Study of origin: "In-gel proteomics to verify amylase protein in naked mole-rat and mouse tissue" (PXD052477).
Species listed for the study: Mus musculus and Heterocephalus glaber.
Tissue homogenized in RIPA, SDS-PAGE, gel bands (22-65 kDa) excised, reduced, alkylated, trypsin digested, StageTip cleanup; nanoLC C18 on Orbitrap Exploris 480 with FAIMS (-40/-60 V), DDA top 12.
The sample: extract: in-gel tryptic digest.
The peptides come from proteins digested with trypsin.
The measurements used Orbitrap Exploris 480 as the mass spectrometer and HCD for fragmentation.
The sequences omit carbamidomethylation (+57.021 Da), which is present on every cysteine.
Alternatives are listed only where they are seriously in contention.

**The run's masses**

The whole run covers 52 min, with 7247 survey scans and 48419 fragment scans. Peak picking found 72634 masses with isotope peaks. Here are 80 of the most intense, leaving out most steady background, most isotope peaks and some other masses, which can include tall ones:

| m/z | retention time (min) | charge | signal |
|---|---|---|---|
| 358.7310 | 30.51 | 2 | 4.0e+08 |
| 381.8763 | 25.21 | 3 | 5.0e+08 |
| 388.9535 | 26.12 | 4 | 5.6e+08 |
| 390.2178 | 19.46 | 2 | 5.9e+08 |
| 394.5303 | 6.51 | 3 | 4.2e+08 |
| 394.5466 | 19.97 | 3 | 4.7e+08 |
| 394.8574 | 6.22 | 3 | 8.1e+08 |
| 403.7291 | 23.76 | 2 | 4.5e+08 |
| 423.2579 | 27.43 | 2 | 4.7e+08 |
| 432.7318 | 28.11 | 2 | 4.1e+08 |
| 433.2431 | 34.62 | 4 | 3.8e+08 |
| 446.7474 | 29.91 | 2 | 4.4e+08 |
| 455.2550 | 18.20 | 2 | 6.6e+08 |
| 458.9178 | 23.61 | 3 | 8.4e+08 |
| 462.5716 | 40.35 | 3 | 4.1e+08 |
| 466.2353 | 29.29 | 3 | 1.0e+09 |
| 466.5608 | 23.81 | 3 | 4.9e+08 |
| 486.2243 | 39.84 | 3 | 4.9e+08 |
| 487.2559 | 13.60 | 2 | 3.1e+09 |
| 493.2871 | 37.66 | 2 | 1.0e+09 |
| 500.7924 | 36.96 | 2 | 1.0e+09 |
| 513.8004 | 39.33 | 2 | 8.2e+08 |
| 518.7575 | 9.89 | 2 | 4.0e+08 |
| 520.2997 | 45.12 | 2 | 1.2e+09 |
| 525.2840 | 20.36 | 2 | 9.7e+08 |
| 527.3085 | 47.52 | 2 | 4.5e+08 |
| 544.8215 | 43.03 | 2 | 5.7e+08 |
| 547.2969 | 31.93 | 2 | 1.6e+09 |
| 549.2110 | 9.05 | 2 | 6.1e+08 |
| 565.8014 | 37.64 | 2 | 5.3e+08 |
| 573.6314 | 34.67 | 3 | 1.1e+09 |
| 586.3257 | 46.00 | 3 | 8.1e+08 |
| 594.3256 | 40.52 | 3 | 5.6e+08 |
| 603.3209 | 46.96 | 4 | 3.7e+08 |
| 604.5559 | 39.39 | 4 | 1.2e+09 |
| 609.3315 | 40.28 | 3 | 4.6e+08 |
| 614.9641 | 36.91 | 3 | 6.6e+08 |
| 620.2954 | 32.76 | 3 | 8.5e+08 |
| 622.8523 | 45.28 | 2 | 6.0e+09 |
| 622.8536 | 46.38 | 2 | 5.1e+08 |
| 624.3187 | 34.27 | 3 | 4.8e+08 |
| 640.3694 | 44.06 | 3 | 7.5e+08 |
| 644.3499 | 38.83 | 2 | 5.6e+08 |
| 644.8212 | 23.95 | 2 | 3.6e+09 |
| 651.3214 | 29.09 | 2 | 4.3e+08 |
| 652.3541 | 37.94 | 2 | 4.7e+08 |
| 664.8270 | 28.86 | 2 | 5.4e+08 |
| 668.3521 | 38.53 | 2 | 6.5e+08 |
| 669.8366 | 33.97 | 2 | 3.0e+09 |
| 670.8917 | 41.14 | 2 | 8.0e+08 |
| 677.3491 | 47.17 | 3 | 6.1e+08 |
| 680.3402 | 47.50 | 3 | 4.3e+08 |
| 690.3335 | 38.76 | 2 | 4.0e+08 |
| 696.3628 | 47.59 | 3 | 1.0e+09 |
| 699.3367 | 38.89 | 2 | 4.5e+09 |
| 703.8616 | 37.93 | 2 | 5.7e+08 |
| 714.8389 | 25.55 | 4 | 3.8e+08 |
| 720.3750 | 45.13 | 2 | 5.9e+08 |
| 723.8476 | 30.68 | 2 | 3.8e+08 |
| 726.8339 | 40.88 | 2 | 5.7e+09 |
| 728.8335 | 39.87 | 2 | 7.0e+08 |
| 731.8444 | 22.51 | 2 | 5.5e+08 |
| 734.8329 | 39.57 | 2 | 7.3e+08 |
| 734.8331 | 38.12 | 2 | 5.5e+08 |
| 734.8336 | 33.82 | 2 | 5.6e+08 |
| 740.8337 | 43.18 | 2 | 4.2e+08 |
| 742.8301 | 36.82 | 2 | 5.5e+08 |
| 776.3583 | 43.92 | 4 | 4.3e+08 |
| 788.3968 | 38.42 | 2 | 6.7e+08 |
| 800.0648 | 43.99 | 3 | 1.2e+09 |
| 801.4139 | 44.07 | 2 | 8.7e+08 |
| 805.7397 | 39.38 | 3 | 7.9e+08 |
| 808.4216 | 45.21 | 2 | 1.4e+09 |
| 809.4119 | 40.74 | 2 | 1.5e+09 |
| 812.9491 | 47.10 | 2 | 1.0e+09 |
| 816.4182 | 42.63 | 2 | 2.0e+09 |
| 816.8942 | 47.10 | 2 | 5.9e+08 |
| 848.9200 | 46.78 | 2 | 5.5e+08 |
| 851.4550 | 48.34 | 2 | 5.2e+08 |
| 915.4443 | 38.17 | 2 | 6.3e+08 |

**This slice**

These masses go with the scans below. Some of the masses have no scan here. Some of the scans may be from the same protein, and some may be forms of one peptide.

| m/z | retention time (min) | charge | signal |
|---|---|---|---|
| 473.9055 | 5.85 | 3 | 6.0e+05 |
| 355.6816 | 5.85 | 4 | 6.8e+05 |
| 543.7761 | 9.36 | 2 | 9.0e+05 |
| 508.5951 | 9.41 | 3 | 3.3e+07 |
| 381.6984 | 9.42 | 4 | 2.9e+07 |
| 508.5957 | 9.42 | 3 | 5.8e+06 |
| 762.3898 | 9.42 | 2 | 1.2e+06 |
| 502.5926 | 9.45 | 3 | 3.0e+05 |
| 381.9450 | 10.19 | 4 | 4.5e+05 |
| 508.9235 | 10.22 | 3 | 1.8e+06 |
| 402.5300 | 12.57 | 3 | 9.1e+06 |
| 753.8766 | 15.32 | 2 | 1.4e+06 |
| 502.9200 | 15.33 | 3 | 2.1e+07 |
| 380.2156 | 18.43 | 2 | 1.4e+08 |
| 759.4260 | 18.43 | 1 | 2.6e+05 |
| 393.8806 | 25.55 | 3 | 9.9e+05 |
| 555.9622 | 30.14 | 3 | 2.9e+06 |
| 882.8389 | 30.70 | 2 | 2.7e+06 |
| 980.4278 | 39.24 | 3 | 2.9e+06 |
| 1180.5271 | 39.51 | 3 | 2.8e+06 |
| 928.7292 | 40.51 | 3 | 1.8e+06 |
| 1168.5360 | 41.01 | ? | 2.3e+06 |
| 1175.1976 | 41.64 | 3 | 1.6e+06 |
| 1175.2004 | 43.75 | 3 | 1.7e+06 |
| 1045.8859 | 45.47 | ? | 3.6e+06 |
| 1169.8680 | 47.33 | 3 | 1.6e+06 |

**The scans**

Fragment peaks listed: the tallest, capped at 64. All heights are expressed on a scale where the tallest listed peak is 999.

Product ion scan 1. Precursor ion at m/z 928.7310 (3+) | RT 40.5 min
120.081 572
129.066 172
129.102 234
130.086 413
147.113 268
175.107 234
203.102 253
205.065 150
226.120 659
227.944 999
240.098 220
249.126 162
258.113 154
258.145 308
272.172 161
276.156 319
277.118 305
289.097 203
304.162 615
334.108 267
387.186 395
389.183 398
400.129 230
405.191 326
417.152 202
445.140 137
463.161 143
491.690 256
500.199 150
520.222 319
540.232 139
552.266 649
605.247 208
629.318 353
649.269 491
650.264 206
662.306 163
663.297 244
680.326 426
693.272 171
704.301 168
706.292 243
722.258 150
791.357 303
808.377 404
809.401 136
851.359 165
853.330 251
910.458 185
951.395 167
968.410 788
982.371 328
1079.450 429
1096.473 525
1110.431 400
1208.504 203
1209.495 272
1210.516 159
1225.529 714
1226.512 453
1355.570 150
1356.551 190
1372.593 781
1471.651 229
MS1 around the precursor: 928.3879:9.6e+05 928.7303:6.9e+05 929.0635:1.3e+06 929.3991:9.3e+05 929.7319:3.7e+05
Top candidate: TTPQYMEGM[+15.9949]EQVFEQCQQFEEK as its M+1 isotope
ID confidence: 90%
Next best: TTPQYM[+15.9949]EGMEQVFEQCQQFEEK as its M+1 isotope (confidence 10%)
Same sequence; the site is what is uncertain.
Ion assignments under the best match:
120.08 → imm. F
129.10 → y1-H2O
130.09 → y1-NH3
147.11 → y1
175.11 → a2
203.10 → b2
205.07 → internal-GM[+15.9949]
226.12 → internal-PQ
249.13 → internal-FE-CO
258.15 → y2-H2O
276.16 → y2
277.12 → internal-FE
289.10 → internal-QC
334.11 → internal-EGM[+15.9949]
387.19 → y3-H2O
389.18 → internal-PQY
417.15 → internal-QCQ
520.22 → internal-PQYM
540.23 → y8-NH3^2
552.27 → y4
649.27 → internal-PQYME
662.31 → y5-H2O
663.30 → y5-NH3
680.33 → y5
704.30 → b6-H2O
791.36 → y6-NH3
808.38 → y6
851.36 → b7
951.40 → y7-NH3
968.41 → y7
1079.45 → y8-NH3
1096.47 → y8
1208.50 → y9-NH3
1225.53 → y9
1355.57 → y10-NH3
1372.59 → y10
1471.65 → y11

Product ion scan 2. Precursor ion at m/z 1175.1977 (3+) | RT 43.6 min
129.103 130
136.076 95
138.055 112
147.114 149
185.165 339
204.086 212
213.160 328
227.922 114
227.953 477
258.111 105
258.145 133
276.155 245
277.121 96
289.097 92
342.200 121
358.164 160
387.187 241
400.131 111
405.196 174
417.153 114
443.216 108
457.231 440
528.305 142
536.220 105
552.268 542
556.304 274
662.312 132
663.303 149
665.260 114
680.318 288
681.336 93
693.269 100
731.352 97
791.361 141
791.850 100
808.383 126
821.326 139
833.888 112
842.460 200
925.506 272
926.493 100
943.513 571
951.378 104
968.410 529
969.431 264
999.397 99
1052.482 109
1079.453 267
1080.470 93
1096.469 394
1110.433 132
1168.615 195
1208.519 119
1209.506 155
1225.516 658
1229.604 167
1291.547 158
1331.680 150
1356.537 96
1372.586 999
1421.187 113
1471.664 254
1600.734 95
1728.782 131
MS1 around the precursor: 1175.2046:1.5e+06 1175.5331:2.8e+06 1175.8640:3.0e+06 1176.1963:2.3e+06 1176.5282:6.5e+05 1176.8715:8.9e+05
Top candidate: VLEDVGKTTPQYM[+15.9949]EGMEQVFEQCQQFEEK
ID confidence: 50%
Next best: VLEDVGKTTPQYMEGM[+15.9949]EQVFEQCQQFEEK (confidence 45%)
Same sequence; the site is what is uncertain.
Ion assignments under the best match:
129.10 → y1-H2O
136.08 → imm. Y
147.11 → y1
185.17 → a2
213.16 → b2
258.11 → internal-EQ
258.15 → y2-H2O
276.16 → y2
289.10 → internal-QC
342.20 → b3
387.19 → y3-H2O
405.20 → y3
417.15 → internal-QCQ
457.23 → b4
528.31 → a5
536.22 → internal-PQYM[+15.9949]
552.27 → y4
556.30 → b5
662.31 → y5-H2O
663.30 → y5-NH3
665.26 → internal-PQYM[+15.9949]E
680.32 → y5
731.35 → b13-NH3^2
791.36 → y6-NH3
791.85 → y12-NH3^2
808.38 → y6
842.46 → b8
925.51 → b9-H2O
926.49 → b9-NH3
943.51 → b9
951.38 → y7-NH3
968.41 → y7
1079.45 → y8-NH3
1096.47 → y8
1168.62 → b11
1225.52 → y9
1331.68 → b12
1372.59 → y10
1471.66 → y11
1728.78 → y13

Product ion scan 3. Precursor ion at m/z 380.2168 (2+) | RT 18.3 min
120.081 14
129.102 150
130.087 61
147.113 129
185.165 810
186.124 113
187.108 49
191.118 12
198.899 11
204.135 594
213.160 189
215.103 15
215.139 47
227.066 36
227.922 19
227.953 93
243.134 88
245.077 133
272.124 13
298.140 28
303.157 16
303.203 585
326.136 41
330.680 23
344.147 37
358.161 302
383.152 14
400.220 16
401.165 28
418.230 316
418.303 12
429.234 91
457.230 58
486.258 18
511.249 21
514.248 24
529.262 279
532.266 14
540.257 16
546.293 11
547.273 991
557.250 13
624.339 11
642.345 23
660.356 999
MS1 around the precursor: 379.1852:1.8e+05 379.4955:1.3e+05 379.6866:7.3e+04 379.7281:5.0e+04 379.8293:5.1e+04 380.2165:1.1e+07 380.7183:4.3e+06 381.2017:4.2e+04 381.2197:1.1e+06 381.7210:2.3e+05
Top candidate: VLEDVGK
ID confidence: 99%
Ion assignments:
129.10 → y1-H2O
130.09 → y1-NH3
147.11 → y1
185.17 → a2
186.12 → y2-H2O
187.11 → y2-NH3
204.14 → y2
213.16 → b2
215.10 → internal-DV
215.14 → internal-LE-CO
227.07 → internal-ED-H2O
243.13 → internal-LE
245.08 → internal-ED
272.12 → internal-DVG
303.20 → y3
326.14 → internal-EDV-H2O
330.68 → y6^2
344.15 → internal-EDV
358.16 → internal-LED
400.22 → y4-H2O
401.17 → internal-EDVG
418.23 → y4
429.23 → a4
457.23 → b4
529.26 → y5-H2O
547.27 → y5
642.35 → y6-H2O
660.36 → y6

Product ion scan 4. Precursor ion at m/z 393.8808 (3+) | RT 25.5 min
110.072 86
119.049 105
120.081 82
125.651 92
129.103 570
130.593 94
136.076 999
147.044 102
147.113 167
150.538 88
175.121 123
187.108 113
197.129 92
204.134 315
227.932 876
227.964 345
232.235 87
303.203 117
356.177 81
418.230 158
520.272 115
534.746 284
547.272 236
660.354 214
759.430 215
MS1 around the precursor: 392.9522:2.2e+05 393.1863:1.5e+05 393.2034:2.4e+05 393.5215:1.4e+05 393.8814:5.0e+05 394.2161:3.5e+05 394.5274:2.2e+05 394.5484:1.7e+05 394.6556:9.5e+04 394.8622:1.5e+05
Against scan 3, the neutral mass is about 420.20 Da heavier. Shared peaks include scan 3's y1, y2, y3, y4, y5 and y6.
Top candidate: YEKVLEDVGK
ID confidence: 99%
Ion assignments:
129.10 → y1-H2O
136.08 → imm. Y
147.11 → y1
187.11 → y2-NH3
204.13 → y2
303.20 → y3
418.23 → y4
520.27 → b4
547.27 → y5
660.35 → y6
759.43 → y7

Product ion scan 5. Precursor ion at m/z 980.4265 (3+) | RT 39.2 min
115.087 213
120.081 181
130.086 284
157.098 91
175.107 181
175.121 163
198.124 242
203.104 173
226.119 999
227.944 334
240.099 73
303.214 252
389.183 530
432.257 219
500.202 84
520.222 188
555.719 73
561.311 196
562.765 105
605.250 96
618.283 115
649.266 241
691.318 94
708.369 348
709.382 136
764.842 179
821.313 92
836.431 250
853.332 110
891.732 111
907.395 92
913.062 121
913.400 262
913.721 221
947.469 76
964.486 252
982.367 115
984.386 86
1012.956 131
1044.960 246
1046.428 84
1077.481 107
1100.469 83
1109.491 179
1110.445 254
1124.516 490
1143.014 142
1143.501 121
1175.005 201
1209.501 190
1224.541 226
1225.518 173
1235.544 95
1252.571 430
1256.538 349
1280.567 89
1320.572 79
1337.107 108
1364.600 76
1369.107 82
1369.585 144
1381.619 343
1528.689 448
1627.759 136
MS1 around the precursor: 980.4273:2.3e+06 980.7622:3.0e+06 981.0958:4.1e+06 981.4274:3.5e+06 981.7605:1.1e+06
Top candidate: TTPQYMEGM[+15.9949]EQVFEQCQQFEEKR
ID confidence: 98%
Ion assignments:
120.08 → imm. F
175.11 → a2
175.12 → y1
198.12 → internal-PQ-CO
203.10 → b2
226.12 → internal-PQ
303.21 → y2
389.18 → internal-PQY
432.26 → y3
520.22 → internal-PQYM
562.77 → y8^2
618.28 → y9-NH3^2
649.27 → internal-PQYME
691.32 → y10^2
708.37 → y5
764.84 → y11^2
836.43 → y6
913.06 → y21^3
913.40 → y21^3 iso1
947.47 → y7-NH3
964.49 → y7
1044.96 → y16^2
1077.48 → y17-CH4SO^2
1100.47 → y17-H2O^2
1109.49 → y17^2
1124.52 → y8
1143.01 → y18-CH4SO^2
1175.01 → y18^2
1224.54 → y19-CH4SO^2
1235.54 → y9-NH3
1252.57 → y9
1256.54 → y19^2
1320.57 → y20^2
1364.60 → y10-NH3
1369.11 → y21^2
1381.62 → y10
1528.69 → y11
1627.76 → y12

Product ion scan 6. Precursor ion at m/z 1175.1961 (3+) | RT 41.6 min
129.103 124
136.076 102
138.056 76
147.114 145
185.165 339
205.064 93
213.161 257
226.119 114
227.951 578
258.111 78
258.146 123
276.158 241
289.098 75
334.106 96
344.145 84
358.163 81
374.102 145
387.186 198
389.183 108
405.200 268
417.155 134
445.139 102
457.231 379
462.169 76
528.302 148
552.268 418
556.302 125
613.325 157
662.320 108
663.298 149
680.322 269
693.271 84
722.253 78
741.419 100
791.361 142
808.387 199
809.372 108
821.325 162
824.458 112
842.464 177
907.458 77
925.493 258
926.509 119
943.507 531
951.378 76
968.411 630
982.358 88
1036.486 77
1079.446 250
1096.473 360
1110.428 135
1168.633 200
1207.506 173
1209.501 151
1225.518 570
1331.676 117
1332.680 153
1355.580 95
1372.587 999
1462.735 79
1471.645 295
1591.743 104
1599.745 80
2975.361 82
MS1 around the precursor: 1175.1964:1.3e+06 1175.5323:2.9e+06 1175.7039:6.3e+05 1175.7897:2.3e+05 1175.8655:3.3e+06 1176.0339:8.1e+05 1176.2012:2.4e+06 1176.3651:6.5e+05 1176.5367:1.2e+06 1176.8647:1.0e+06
Against scan 3, the neutral mass is about 2764.15 Da heavier. The peaks in common include scan 3's b2, b4 and y1.
Top candidate: VLEDVGKTTPQYMEGM[+15.9949]EQVFEQCQQFEEK
ID confidence: 90%
Next best: VLEDVGKTTPQYM[+15.9949]EGMEQVFEQCQQFEEK (confidence 10%)
Same sequence; the site is what is uncertain.
Ion assignments under the best match:
129.10 → y1-H2O
136.08 → imm. Y
147.11 → y1
185.17 → a2
205.06 → internal-GM[+15.9949]
213.16 → b2
226.12 → internal-PQ
258.11 → internal-EQ
258.15 → y2-H2O
276.16 → y2
289.10 → internal-QC
334.11 → internal-EGM[+15.9949]
344.15 → internal-EDV
358.16 → internal-LED
387.19 → y3-H2O
389.18 → internal-PQY
405.20 → y3
417.16 → internal-QCQ
457.23 → b4
462.17 → internal-GM[+15.9949]EQ
528.30 → a5
552.27 → y4
556.30 → b5
613.33 → b6
662.32 → y5-H2O
663.30 → y5-NH3
680.32 → y5
741.42 → b7
791.36 → y6-NH3
808.39 → y6
824.46 → b8-H2O
842.46 → b8
925.49 → b9-H2O
943.51 → b9
951.38 → y7-NH3
968.41 → y7
1079.45 → y8-NH3
1096.47 → y8
1168.63 → b11
1207.51 → y9-H2O
1225.52 → y9
1331.68 → b12
1332.68 → b12 iso1
1355.58 → y10-NH3
1372.59 → y10
1462.74 → b13
1471.65 → y11
1591.74 → b14

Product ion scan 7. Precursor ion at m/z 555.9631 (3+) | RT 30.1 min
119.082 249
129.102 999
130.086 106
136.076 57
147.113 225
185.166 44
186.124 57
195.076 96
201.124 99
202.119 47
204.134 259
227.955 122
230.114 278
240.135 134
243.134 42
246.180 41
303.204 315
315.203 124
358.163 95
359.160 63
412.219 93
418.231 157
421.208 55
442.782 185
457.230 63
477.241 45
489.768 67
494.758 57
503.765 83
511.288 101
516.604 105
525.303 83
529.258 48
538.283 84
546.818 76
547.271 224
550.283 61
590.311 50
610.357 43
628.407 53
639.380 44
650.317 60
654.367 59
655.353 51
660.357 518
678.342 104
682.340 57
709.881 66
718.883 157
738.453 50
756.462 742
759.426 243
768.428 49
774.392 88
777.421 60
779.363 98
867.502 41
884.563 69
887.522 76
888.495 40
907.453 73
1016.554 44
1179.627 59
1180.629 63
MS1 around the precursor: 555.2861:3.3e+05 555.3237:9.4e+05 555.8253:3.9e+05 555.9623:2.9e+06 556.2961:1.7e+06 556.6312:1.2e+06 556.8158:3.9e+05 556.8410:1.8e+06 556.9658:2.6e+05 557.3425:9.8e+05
Compared with scan 4, the neutral mass is about 486.25 Da heavier. Recurring here: scan 4's y1, y2, y3, y4, y5, y6 and y7.
Top candidate: TQEKYEKVLEDVGK
ID confidence: 99%
Ion assignments:
129.10 → y1-H2O
130.09 → y1-NH3
136.08 → imm. Y
147.11 → y1
186.12 → y2-H2O
202.12 → a2
204.13 → y2
230.11 → b2
243.13 → internal-LE
303.20 → y3
358.16 → internal-LED
359.16 → b3
418.23 → y4
421.21 → internal-EKY
457.23 → internal-VLED
494.76 → b8-H2O^2
503.77 → b8^2
529.26 → y5-H2O
547.27 → y5
550.28 → prec-NH3^3
590.31 → y10^2
650.32 → b5
654.37 → y11^2
660.36 → y6
682.34 → b11^2
709.88 → y12-H2O^2
718.88 → y12^2
759.43 → y7
779.36 → b6
887.52 → y8
907.45 → b7
1179.63 → y10
1180.63 → y10 iso1

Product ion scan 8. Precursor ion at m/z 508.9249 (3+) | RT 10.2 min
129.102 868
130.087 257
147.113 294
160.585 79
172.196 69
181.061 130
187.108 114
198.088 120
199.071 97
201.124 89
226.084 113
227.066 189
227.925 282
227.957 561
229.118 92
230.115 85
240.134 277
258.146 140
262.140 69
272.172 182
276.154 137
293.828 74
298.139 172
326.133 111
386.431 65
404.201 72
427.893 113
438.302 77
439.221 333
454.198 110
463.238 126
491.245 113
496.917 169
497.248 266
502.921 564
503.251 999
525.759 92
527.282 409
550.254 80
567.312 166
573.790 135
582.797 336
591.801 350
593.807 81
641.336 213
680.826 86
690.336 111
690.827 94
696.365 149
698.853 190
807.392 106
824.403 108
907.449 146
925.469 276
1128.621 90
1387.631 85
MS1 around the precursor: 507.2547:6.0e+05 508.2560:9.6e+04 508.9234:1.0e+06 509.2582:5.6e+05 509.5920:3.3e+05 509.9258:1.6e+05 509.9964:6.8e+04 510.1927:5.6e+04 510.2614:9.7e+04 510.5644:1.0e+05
Top candidate: QDVQ[+0.9840]KTQEKYEK
ID confidence: 98%
Ion assignments:
129.10 → y1-H2O
130.09 → y1-NH3
147.11 → y1
201.12 → internal-VQ[+0.9840]-CO
226.08 → b2-H2O
227.07 → b2-NH3
229.12 → internal-VQ[+0.9840]
230.12 → internal-TQ
258.15 → y2-H2O
276.15 → y2
326.13 → b3-NH3
404.20 → y6-NH3^2
427.89 → y10^3
439.22 → y3
454.20 → b4-H2O
463.24 → y7^2
502.92 → prec-H2O^3
503.25 → prec-NH3^3
527.28 → y8^2
550.25 → internal-EKYE
567.31 → y4
582.80 → y9-H2O^2
591.80 → y9^2
641.34 → y10^2
680.83 → b11-H2O^2
690.34 → y11-NH3^2
696.37 → y5
698.85 → y11^2
807.39 → y6-NH3
824.40 → y6
907.45 → y7-H2O
925.47 → y7

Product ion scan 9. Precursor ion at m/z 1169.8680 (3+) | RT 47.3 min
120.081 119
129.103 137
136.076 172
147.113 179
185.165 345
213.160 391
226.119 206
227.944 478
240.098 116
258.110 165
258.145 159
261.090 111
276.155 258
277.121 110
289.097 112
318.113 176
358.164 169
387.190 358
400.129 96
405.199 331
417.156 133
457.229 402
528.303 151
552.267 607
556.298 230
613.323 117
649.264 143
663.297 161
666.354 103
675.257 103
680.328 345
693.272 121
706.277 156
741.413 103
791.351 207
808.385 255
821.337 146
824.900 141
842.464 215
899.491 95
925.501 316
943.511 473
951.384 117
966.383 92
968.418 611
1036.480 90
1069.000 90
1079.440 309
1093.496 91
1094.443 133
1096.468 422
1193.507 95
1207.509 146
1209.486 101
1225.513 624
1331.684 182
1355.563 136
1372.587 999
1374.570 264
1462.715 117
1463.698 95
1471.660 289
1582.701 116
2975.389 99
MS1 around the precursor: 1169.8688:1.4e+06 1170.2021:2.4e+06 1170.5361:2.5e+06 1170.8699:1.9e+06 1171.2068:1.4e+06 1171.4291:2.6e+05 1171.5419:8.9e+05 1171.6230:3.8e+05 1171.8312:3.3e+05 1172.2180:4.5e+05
Against scan 6, this peptide measures about 15.98 Da lighter. Shared peaks include that scan's y4, y5, y6, y7, y8, y9, y10 and y11.
Top candidate: VLEDVGKTTPQYMEGMEQVFEQCQQFEEK
ID confidence: 99%
Ion assignments:
120.08 → imm. F
129.10 → y1-H2O
136.08 → imm. Y
147.11 → y1
185.17 → a2
213.16 → b2
226.12 → internal-PQ
240.10 → internal-EQ-H2O
258.11 → internal-EQ
258.15 → y2-H2O
261.09 → internal-ME
276.16 → y2
277.12 → internal-FE
289.10 → internal-QC
318.11 → internal-MEG
358.16 → internal-LED
387.19 → y3-H2O
405.20 → y3
417.16 → internal-QCQ
457.23 → b4
528.30 → a5
552.27 → y4
556.30 → b5
613.32 → b6
649.26 → internal-PQYME
663.30 → y5-NH3
666.35 → b12^2
680.33 → y5
741.41 → b7
791.35 → y6-NH3
808.39 → y6
824.90 → b15^2
842.46 → b8
925.50 → b9-H2O
943.51 → b9
951.38 → y7-NH3
968.42 → y7
1079.44 → y8-NH3
1096.47 → y8
1207.51 → y9-H2O
1225.51 → y9
1331.68 → b12
1355.56 → y10-NH3
1372.59 → y10
1462.72 → b13
1471.66 → y11
1582.70 → y12-NH3

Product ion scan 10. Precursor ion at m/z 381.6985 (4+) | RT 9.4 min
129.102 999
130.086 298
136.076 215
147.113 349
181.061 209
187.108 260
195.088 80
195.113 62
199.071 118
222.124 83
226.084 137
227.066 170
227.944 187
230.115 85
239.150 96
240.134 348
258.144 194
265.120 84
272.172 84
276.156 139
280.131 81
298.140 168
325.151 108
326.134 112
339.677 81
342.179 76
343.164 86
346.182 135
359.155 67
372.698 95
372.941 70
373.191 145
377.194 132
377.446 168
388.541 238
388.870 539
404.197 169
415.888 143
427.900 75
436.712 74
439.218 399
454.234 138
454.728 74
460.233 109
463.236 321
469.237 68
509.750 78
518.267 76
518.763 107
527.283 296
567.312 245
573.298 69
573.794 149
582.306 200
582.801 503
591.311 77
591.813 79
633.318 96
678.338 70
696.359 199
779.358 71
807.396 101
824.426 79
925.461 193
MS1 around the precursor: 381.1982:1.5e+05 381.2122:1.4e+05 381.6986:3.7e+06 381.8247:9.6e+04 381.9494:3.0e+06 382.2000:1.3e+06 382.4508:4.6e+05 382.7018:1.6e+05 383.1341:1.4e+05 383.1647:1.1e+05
Compared with scan 8, this peptide measures about 0.99 Da lighter. The peaks in common include that scan's y1, y2, y3, y4, y5, y7, y7^2 and y8^2. Moved by the same mass, divided by the ion's charge: scan 8's y9^2 to 591.31.
Top candidate: QDVQKTQEKYEK
ID confidence: 99%
Ion assignments:
129.10 → y1-H2O
130.09 → y1-NH3
136.08 → imm. Y
147.11 → y1
226.08 → b2-H2O
227.07 → b2-NH3
230.12 → internal-TQ
258.14 → y2-H2O
276.16 → y2
325.15 → b3-H2O
326.13 → b3-NH3
339.68 → y5-H2O^2
343.16 → b3
359.16 → internal-TQE
377.19 → prec-H2O^4
377.45 → prec-NH3^4
404.20 → y6-NH3^2
439.22 → y3
454.23 → y7-H2O^2
454.73 → y7-NH3^2
463.24 → y7^2
518.76 → y8-NH3^2
527.28 → y8^2
567.31 → y4
582.31 → y9-H2O^2
582.80 → y9-NH3^2
591.31 → y9^2
591.81 → y9^2 iso1
678.34 → y5-H2O
696.36 → y5
807.40 → y6-NH3
824.43 → y6
925.46 → y7

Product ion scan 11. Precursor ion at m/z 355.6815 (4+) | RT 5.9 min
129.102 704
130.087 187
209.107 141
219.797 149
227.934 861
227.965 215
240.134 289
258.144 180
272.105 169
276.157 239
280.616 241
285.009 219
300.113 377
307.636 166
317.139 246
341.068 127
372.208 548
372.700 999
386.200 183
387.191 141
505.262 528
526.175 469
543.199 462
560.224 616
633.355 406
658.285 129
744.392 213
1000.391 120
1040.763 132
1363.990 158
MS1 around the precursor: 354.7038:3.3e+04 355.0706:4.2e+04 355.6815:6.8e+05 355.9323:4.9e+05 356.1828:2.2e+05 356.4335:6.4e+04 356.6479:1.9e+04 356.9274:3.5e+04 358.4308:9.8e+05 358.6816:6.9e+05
Top candidate: CRQDVQKTQEK
ID confidence: 98%
Ion assignments:
129.10 → y1-H2O
130.09 → y1-NH3
258.14 → y2-H2O
272.11 → b4-NH3^2
276.16 → y2
280.62 → b4^2
300.11 → b2-NH3
317.14 → b2
372.21 → y6-H2O^2
372.70 → y6-NH3^2
386.20 → y3-H2O
387.19 → y3-NH3
505.26 → y4
543.20 → b4-NH3
560.22 → b4
633.36 → y5
744.39 → y6-NH3

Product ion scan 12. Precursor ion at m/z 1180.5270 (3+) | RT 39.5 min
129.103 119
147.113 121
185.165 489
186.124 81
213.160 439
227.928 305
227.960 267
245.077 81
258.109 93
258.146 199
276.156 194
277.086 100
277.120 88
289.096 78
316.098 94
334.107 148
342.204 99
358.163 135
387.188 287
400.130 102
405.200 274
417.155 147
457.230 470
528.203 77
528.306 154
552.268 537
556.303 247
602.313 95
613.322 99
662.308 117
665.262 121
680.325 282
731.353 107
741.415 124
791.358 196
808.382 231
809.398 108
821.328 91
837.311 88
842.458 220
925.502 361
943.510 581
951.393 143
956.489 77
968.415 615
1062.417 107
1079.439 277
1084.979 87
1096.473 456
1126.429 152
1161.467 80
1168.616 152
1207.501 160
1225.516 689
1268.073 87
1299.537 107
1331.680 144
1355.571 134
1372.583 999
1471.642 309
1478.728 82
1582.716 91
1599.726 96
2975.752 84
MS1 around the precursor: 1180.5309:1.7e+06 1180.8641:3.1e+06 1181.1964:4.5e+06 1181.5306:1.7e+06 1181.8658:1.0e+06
Against scan 6, this peptide measures about 15.99 Da heavier. Shared peaks include that scan's y4, y5, y6, y7, y8, y9, y10 and y11. Shifted by that mass: that scan's b13 to 1478.73.
Top candidate: VLEDVGKTTPQYM[+15.9949]EGM[+15.9949]EQVFEQCQQFEEK
ID confidence: 99%
Ion assignments:
129.10 → y1-H2O
147.11 → y1
185.17 → a2
186.12 → internal-GK
213.16 → b2
245.08 → internal-ED
258.11 → internal-EQ
258.15 → y2-H2O
276.16 → y2
277.09 → internal-M[+15.9949]E
277.12 → internal-FE
289.10 → internal-QC
316.10 → internal-M[+15.9949]EG-H2O
334.11 → internal-M[+15.9949]EG
342.20 → b3
358.16 → internal-LED
387.19 → y3-H2O
405.20 → y3
417.16 → internal-QCQ
457.23 → b4
528.31 → a5
552.27 → y4
556.30 → b5
613.32 → b6
662.31 → y5-H2O
665.26 → internal-PQYM[+15.9949]E
680.33 → y5
731.35 → b13-NH3^2
741.42 → b7
791.36 → y6-NH3
808.38 → y6
842.46 → b8
925.50 → b9-H2O
943.51 → b9
951.39 → y7-NH3
968.42 → y7
1079.44 → y8-NH3
1096.47 → y8
1168.62 → b11
1207.50 → y9-H2O
1225.52 → y9
1331.68 → b12
1355.57 → y10-NH3
1372.58 → y10
1471.64 → y11
1478.73 → b13
1599.73 → y12

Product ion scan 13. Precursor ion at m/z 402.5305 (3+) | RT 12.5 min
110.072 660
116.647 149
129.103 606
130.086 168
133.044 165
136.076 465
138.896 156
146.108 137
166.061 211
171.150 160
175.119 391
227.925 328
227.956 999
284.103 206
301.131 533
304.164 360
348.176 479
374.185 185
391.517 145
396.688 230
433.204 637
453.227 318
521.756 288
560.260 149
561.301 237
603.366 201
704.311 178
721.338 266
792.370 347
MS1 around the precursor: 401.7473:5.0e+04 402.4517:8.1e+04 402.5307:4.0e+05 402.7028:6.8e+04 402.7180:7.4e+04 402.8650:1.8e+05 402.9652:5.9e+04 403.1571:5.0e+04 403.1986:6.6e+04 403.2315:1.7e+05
Top candidate: YHLACKEER
ID confidence: 99%
Ion assignments:
110.07 → imm. H
133.04 → imm. C(cam)
136.08 → imm. Y
175.12 → y1
301.13 → b2
304.16 → y2
348.18 → y8^3
396.69 → y6^2
433.20 → y3
453.23 → y7^2
521.76 → y8^2
561.30 → y4
704.31 → y5-NH3
721.34 → y5
792.37 → y6

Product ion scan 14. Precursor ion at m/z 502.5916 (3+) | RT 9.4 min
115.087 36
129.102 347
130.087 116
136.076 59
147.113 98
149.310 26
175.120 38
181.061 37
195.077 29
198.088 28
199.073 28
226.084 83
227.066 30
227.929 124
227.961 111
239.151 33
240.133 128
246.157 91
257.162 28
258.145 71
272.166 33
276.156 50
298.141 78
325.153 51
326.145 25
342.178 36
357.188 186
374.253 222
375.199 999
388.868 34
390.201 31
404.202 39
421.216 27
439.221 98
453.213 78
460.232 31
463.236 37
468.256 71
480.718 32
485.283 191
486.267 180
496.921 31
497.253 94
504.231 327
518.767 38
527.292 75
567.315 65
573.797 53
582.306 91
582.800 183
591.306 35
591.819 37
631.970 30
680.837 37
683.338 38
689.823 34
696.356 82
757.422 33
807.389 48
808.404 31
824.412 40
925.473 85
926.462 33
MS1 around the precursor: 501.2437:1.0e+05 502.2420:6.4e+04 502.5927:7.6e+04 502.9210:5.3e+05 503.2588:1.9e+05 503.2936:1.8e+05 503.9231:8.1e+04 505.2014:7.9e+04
Against scan 10, the neutral mass is about 18.01 Da lighter. Recurring here: that scan's y3, y4, y5, y6, y7, y7^2, y8^2 and y9^2. Shifted by that mass: that scan's b3 to 325.15.
Top candidate: QD[-18.0106]VQKTQEKYEK
ID confidence: 65%
Ion assignments:
129.10 → y1-H2O
130.09 → y1-NH3
136.08 → imm. Y
147.11 → y1
198.09 → a2
226.08 → b2
258.15 → y2-H2O
276.16 → y2
325.15 → b3
404.20 → y6-NH3^2
421.22 → y3-H2O
439.22 → y3
453.21 → b4
463.24 → y7^2
486.27 → internal-QKTQ
496.92 → prec-NH3^3
518.77 → y8-NH3^2
527.29 → y8^2
567.32 → y4
582.31 → y9-H2O^2
582.80 → y9-NH3^2
591.31 → y9^2
680.84 → y11-NH3^2
696.36 → y5
807.39 → y6-NH3
824.41 → y6
925.47 → y7

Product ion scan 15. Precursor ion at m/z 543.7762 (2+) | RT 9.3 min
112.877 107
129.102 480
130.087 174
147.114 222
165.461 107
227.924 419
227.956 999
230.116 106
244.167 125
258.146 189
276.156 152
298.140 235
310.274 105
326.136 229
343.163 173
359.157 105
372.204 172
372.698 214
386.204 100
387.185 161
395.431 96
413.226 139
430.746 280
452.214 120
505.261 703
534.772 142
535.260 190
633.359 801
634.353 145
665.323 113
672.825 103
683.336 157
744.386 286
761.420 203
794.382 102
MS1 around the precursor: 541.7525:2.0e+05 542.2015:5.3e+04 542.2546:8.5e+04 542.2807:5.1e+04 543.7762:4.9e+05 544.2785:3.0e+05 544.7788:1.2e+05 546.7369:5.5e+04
Relative to scan 11, this peptide measures about 333.16 Da lighter. The peaks in common include scan 11's y2, y4 and y5.
Top candidate: [-17.0265]-QDVQKTQEK
ID confidence: 99%
Ion assignments:
129.10 → y1-H2O
130.09 → y1-NH3
147.11 → y1
230.12 → internal-TQ
258.15 → y2-H2O
276.16 → y2
298.14 → a3
326.14 → b3
343.16 → internal-DVQ
359.16 → internal-TQE
372.20 → y6-H2O^2
372.70 → y6-NH3^2
386.20 → y3-H2O
387.19 → y3-NH3
430.75 → y7^2
505.26 → y4
534.77 → prec-H2O^2
535.26 → prec-NH3^2
633.36 → y5
665.32 → b6-H2O
683.34 → b6
744.39 → y6-NH3
761.42 → y6
794.38 → b7-NH3

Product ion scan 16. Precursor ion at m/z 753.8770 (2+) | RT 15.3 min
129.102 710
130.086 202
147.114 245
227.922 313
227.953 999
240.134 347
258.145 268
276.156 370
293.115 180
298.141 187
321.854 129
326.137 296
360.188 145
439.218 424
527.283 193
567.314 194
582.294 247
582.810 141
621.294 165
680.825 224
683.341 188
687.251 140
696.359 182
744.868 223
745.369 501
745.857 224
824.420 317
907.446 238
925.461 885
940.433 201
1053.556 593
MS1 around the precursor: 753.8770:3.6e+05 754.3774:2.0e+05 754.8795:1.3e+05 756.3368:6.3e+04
Against scan 10, the neutral mass is about 17.03 Da lighter. Recurring here: scan 10's y1, y2, y3, y4, y5, y6, y7 and y8^2. Moved by the same mass: that scan's b3 to 326.14.
Top candidate: [-17.0265]-QDVQKTQEKYEK
ID confidence: 99%
Ion assignments:
129.10 → y1-H2O
130.09 → y1-NH3
147.11 → y1
258.15 → y2-H2O
276.16 → y2
293.12 → internal-YE
298.14 → a3
326.14 → b3
439.22 → y3
527.28 → y8^2
567.31 → y4
582.29 → b5
582.81 → y9-NH3^2
680.83 → b11^2
683.34 → b6
696.36 → y5
744.87 → prec-H2O^2
745.37 → prec-NH3^2
824.42 → y6
907.45 → y7-H2O
925.46 → y7
940.43 → b8
1053.56 → y8

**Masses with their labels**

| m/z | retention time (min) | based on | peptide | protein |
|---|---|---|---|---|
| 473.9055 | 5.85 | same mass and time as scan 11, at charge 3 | CRQDVQKTQEK | Pacsin1 |
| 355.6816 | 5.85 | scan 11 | CRQDVQKTQEK | Pacsin1 |
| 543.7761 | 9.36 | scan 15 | [-17.0265]-QDVQKTQEK | Pacsin1 |
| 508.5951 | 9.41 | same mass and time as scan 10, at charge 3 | QDVQKTQEKYEK | Pacsin1 |
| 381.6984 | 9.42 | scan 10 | QDVQKTQEKYEK | Pacsin1 |
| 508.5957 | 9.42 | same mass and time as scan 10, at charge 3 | QDVQKTQEKYEK | Pacsin1 |
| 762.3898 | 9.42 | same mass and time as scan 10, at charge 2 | QDVQKTQEKYEK | Pacsin1 |
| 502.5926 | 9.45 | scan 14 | QD[-18.0106]VQKTQEKYEK (uncertain) | Pacsin1, if the peptide is right |
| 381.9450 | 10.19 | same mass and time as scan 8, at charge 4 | QDVQ[+0.9840]KTQEKYEK | Pacsin1 |
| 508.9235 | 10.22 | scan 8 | QDVQ[+0.9840]KTQEKYEK | Pacsin1 |
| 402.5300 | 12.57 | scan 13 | YHLACKEER | Pacsin1 |
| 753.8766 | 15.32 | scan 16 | [-17.0265]-QDVQKTQEKYEK | Pacsin1 |
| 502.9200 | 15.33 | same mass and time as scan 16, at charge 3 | [-17.0265]-QDVQKTQEKYEK | Pacsin1 |
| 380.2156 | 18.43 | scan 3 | VLEDVGK | Pacsin1 |
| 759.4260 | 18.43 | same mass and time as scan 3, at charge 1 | VLEDVGK | Pacsin1 |
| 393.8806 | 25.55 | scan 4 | YEKVLEDVGK | Pacsin1 |
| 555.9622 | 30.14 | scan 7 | TQEKYEKVLEDVGK | Pacsin1 |
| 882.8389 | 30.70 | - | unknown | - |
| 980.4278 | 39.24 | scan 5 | TTPQYMEGM[+15.9949]EQVFEQCQQFEEKR | Pacsin1 |
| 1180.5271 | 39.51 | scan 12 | VLEDVGKTTPQYM[+15.9949]EGM[+15.9949]EQVFEQCQQFEEK | Pacsin1 |
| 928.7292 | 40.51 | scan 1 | TTPQYMEGM[+15.9949]EQVFEQCQQFEEK as its M+1 isotope (site uncertain) | Pacsin1 |
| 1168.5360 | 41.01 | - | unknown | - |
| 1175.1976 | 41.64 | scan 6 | VLEDVGKTTPQYMEGM[+15.9949]EQVFEQCQQFEEK (site uncertain) | Pacsin1 |
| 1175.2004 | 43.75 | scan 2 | VLEDVGKTTPQYM[+15.9949]EGMEQVFEQCQQFEEK (site uncertain) | Pacsin1 |
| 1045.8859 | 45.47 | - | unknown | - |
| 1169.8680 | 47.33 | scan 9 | VLEDVGKTTPQYMEGMEQVFEQCQQFEEK | Pacsin1 |

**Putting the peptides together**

- Scans 1, 2, 3, 4, 5, 6, 7, 8, 9, 10, 11, 12, 13, 15 and 16: 10 peptides of Protein kinase C and casein kinase substrate in neurons protein 1 (Pacsin1, Q61644, Mus musculus). These scans cover residues 157-165 and 195-238 of its 441 residues. Scan 14 may belong here too.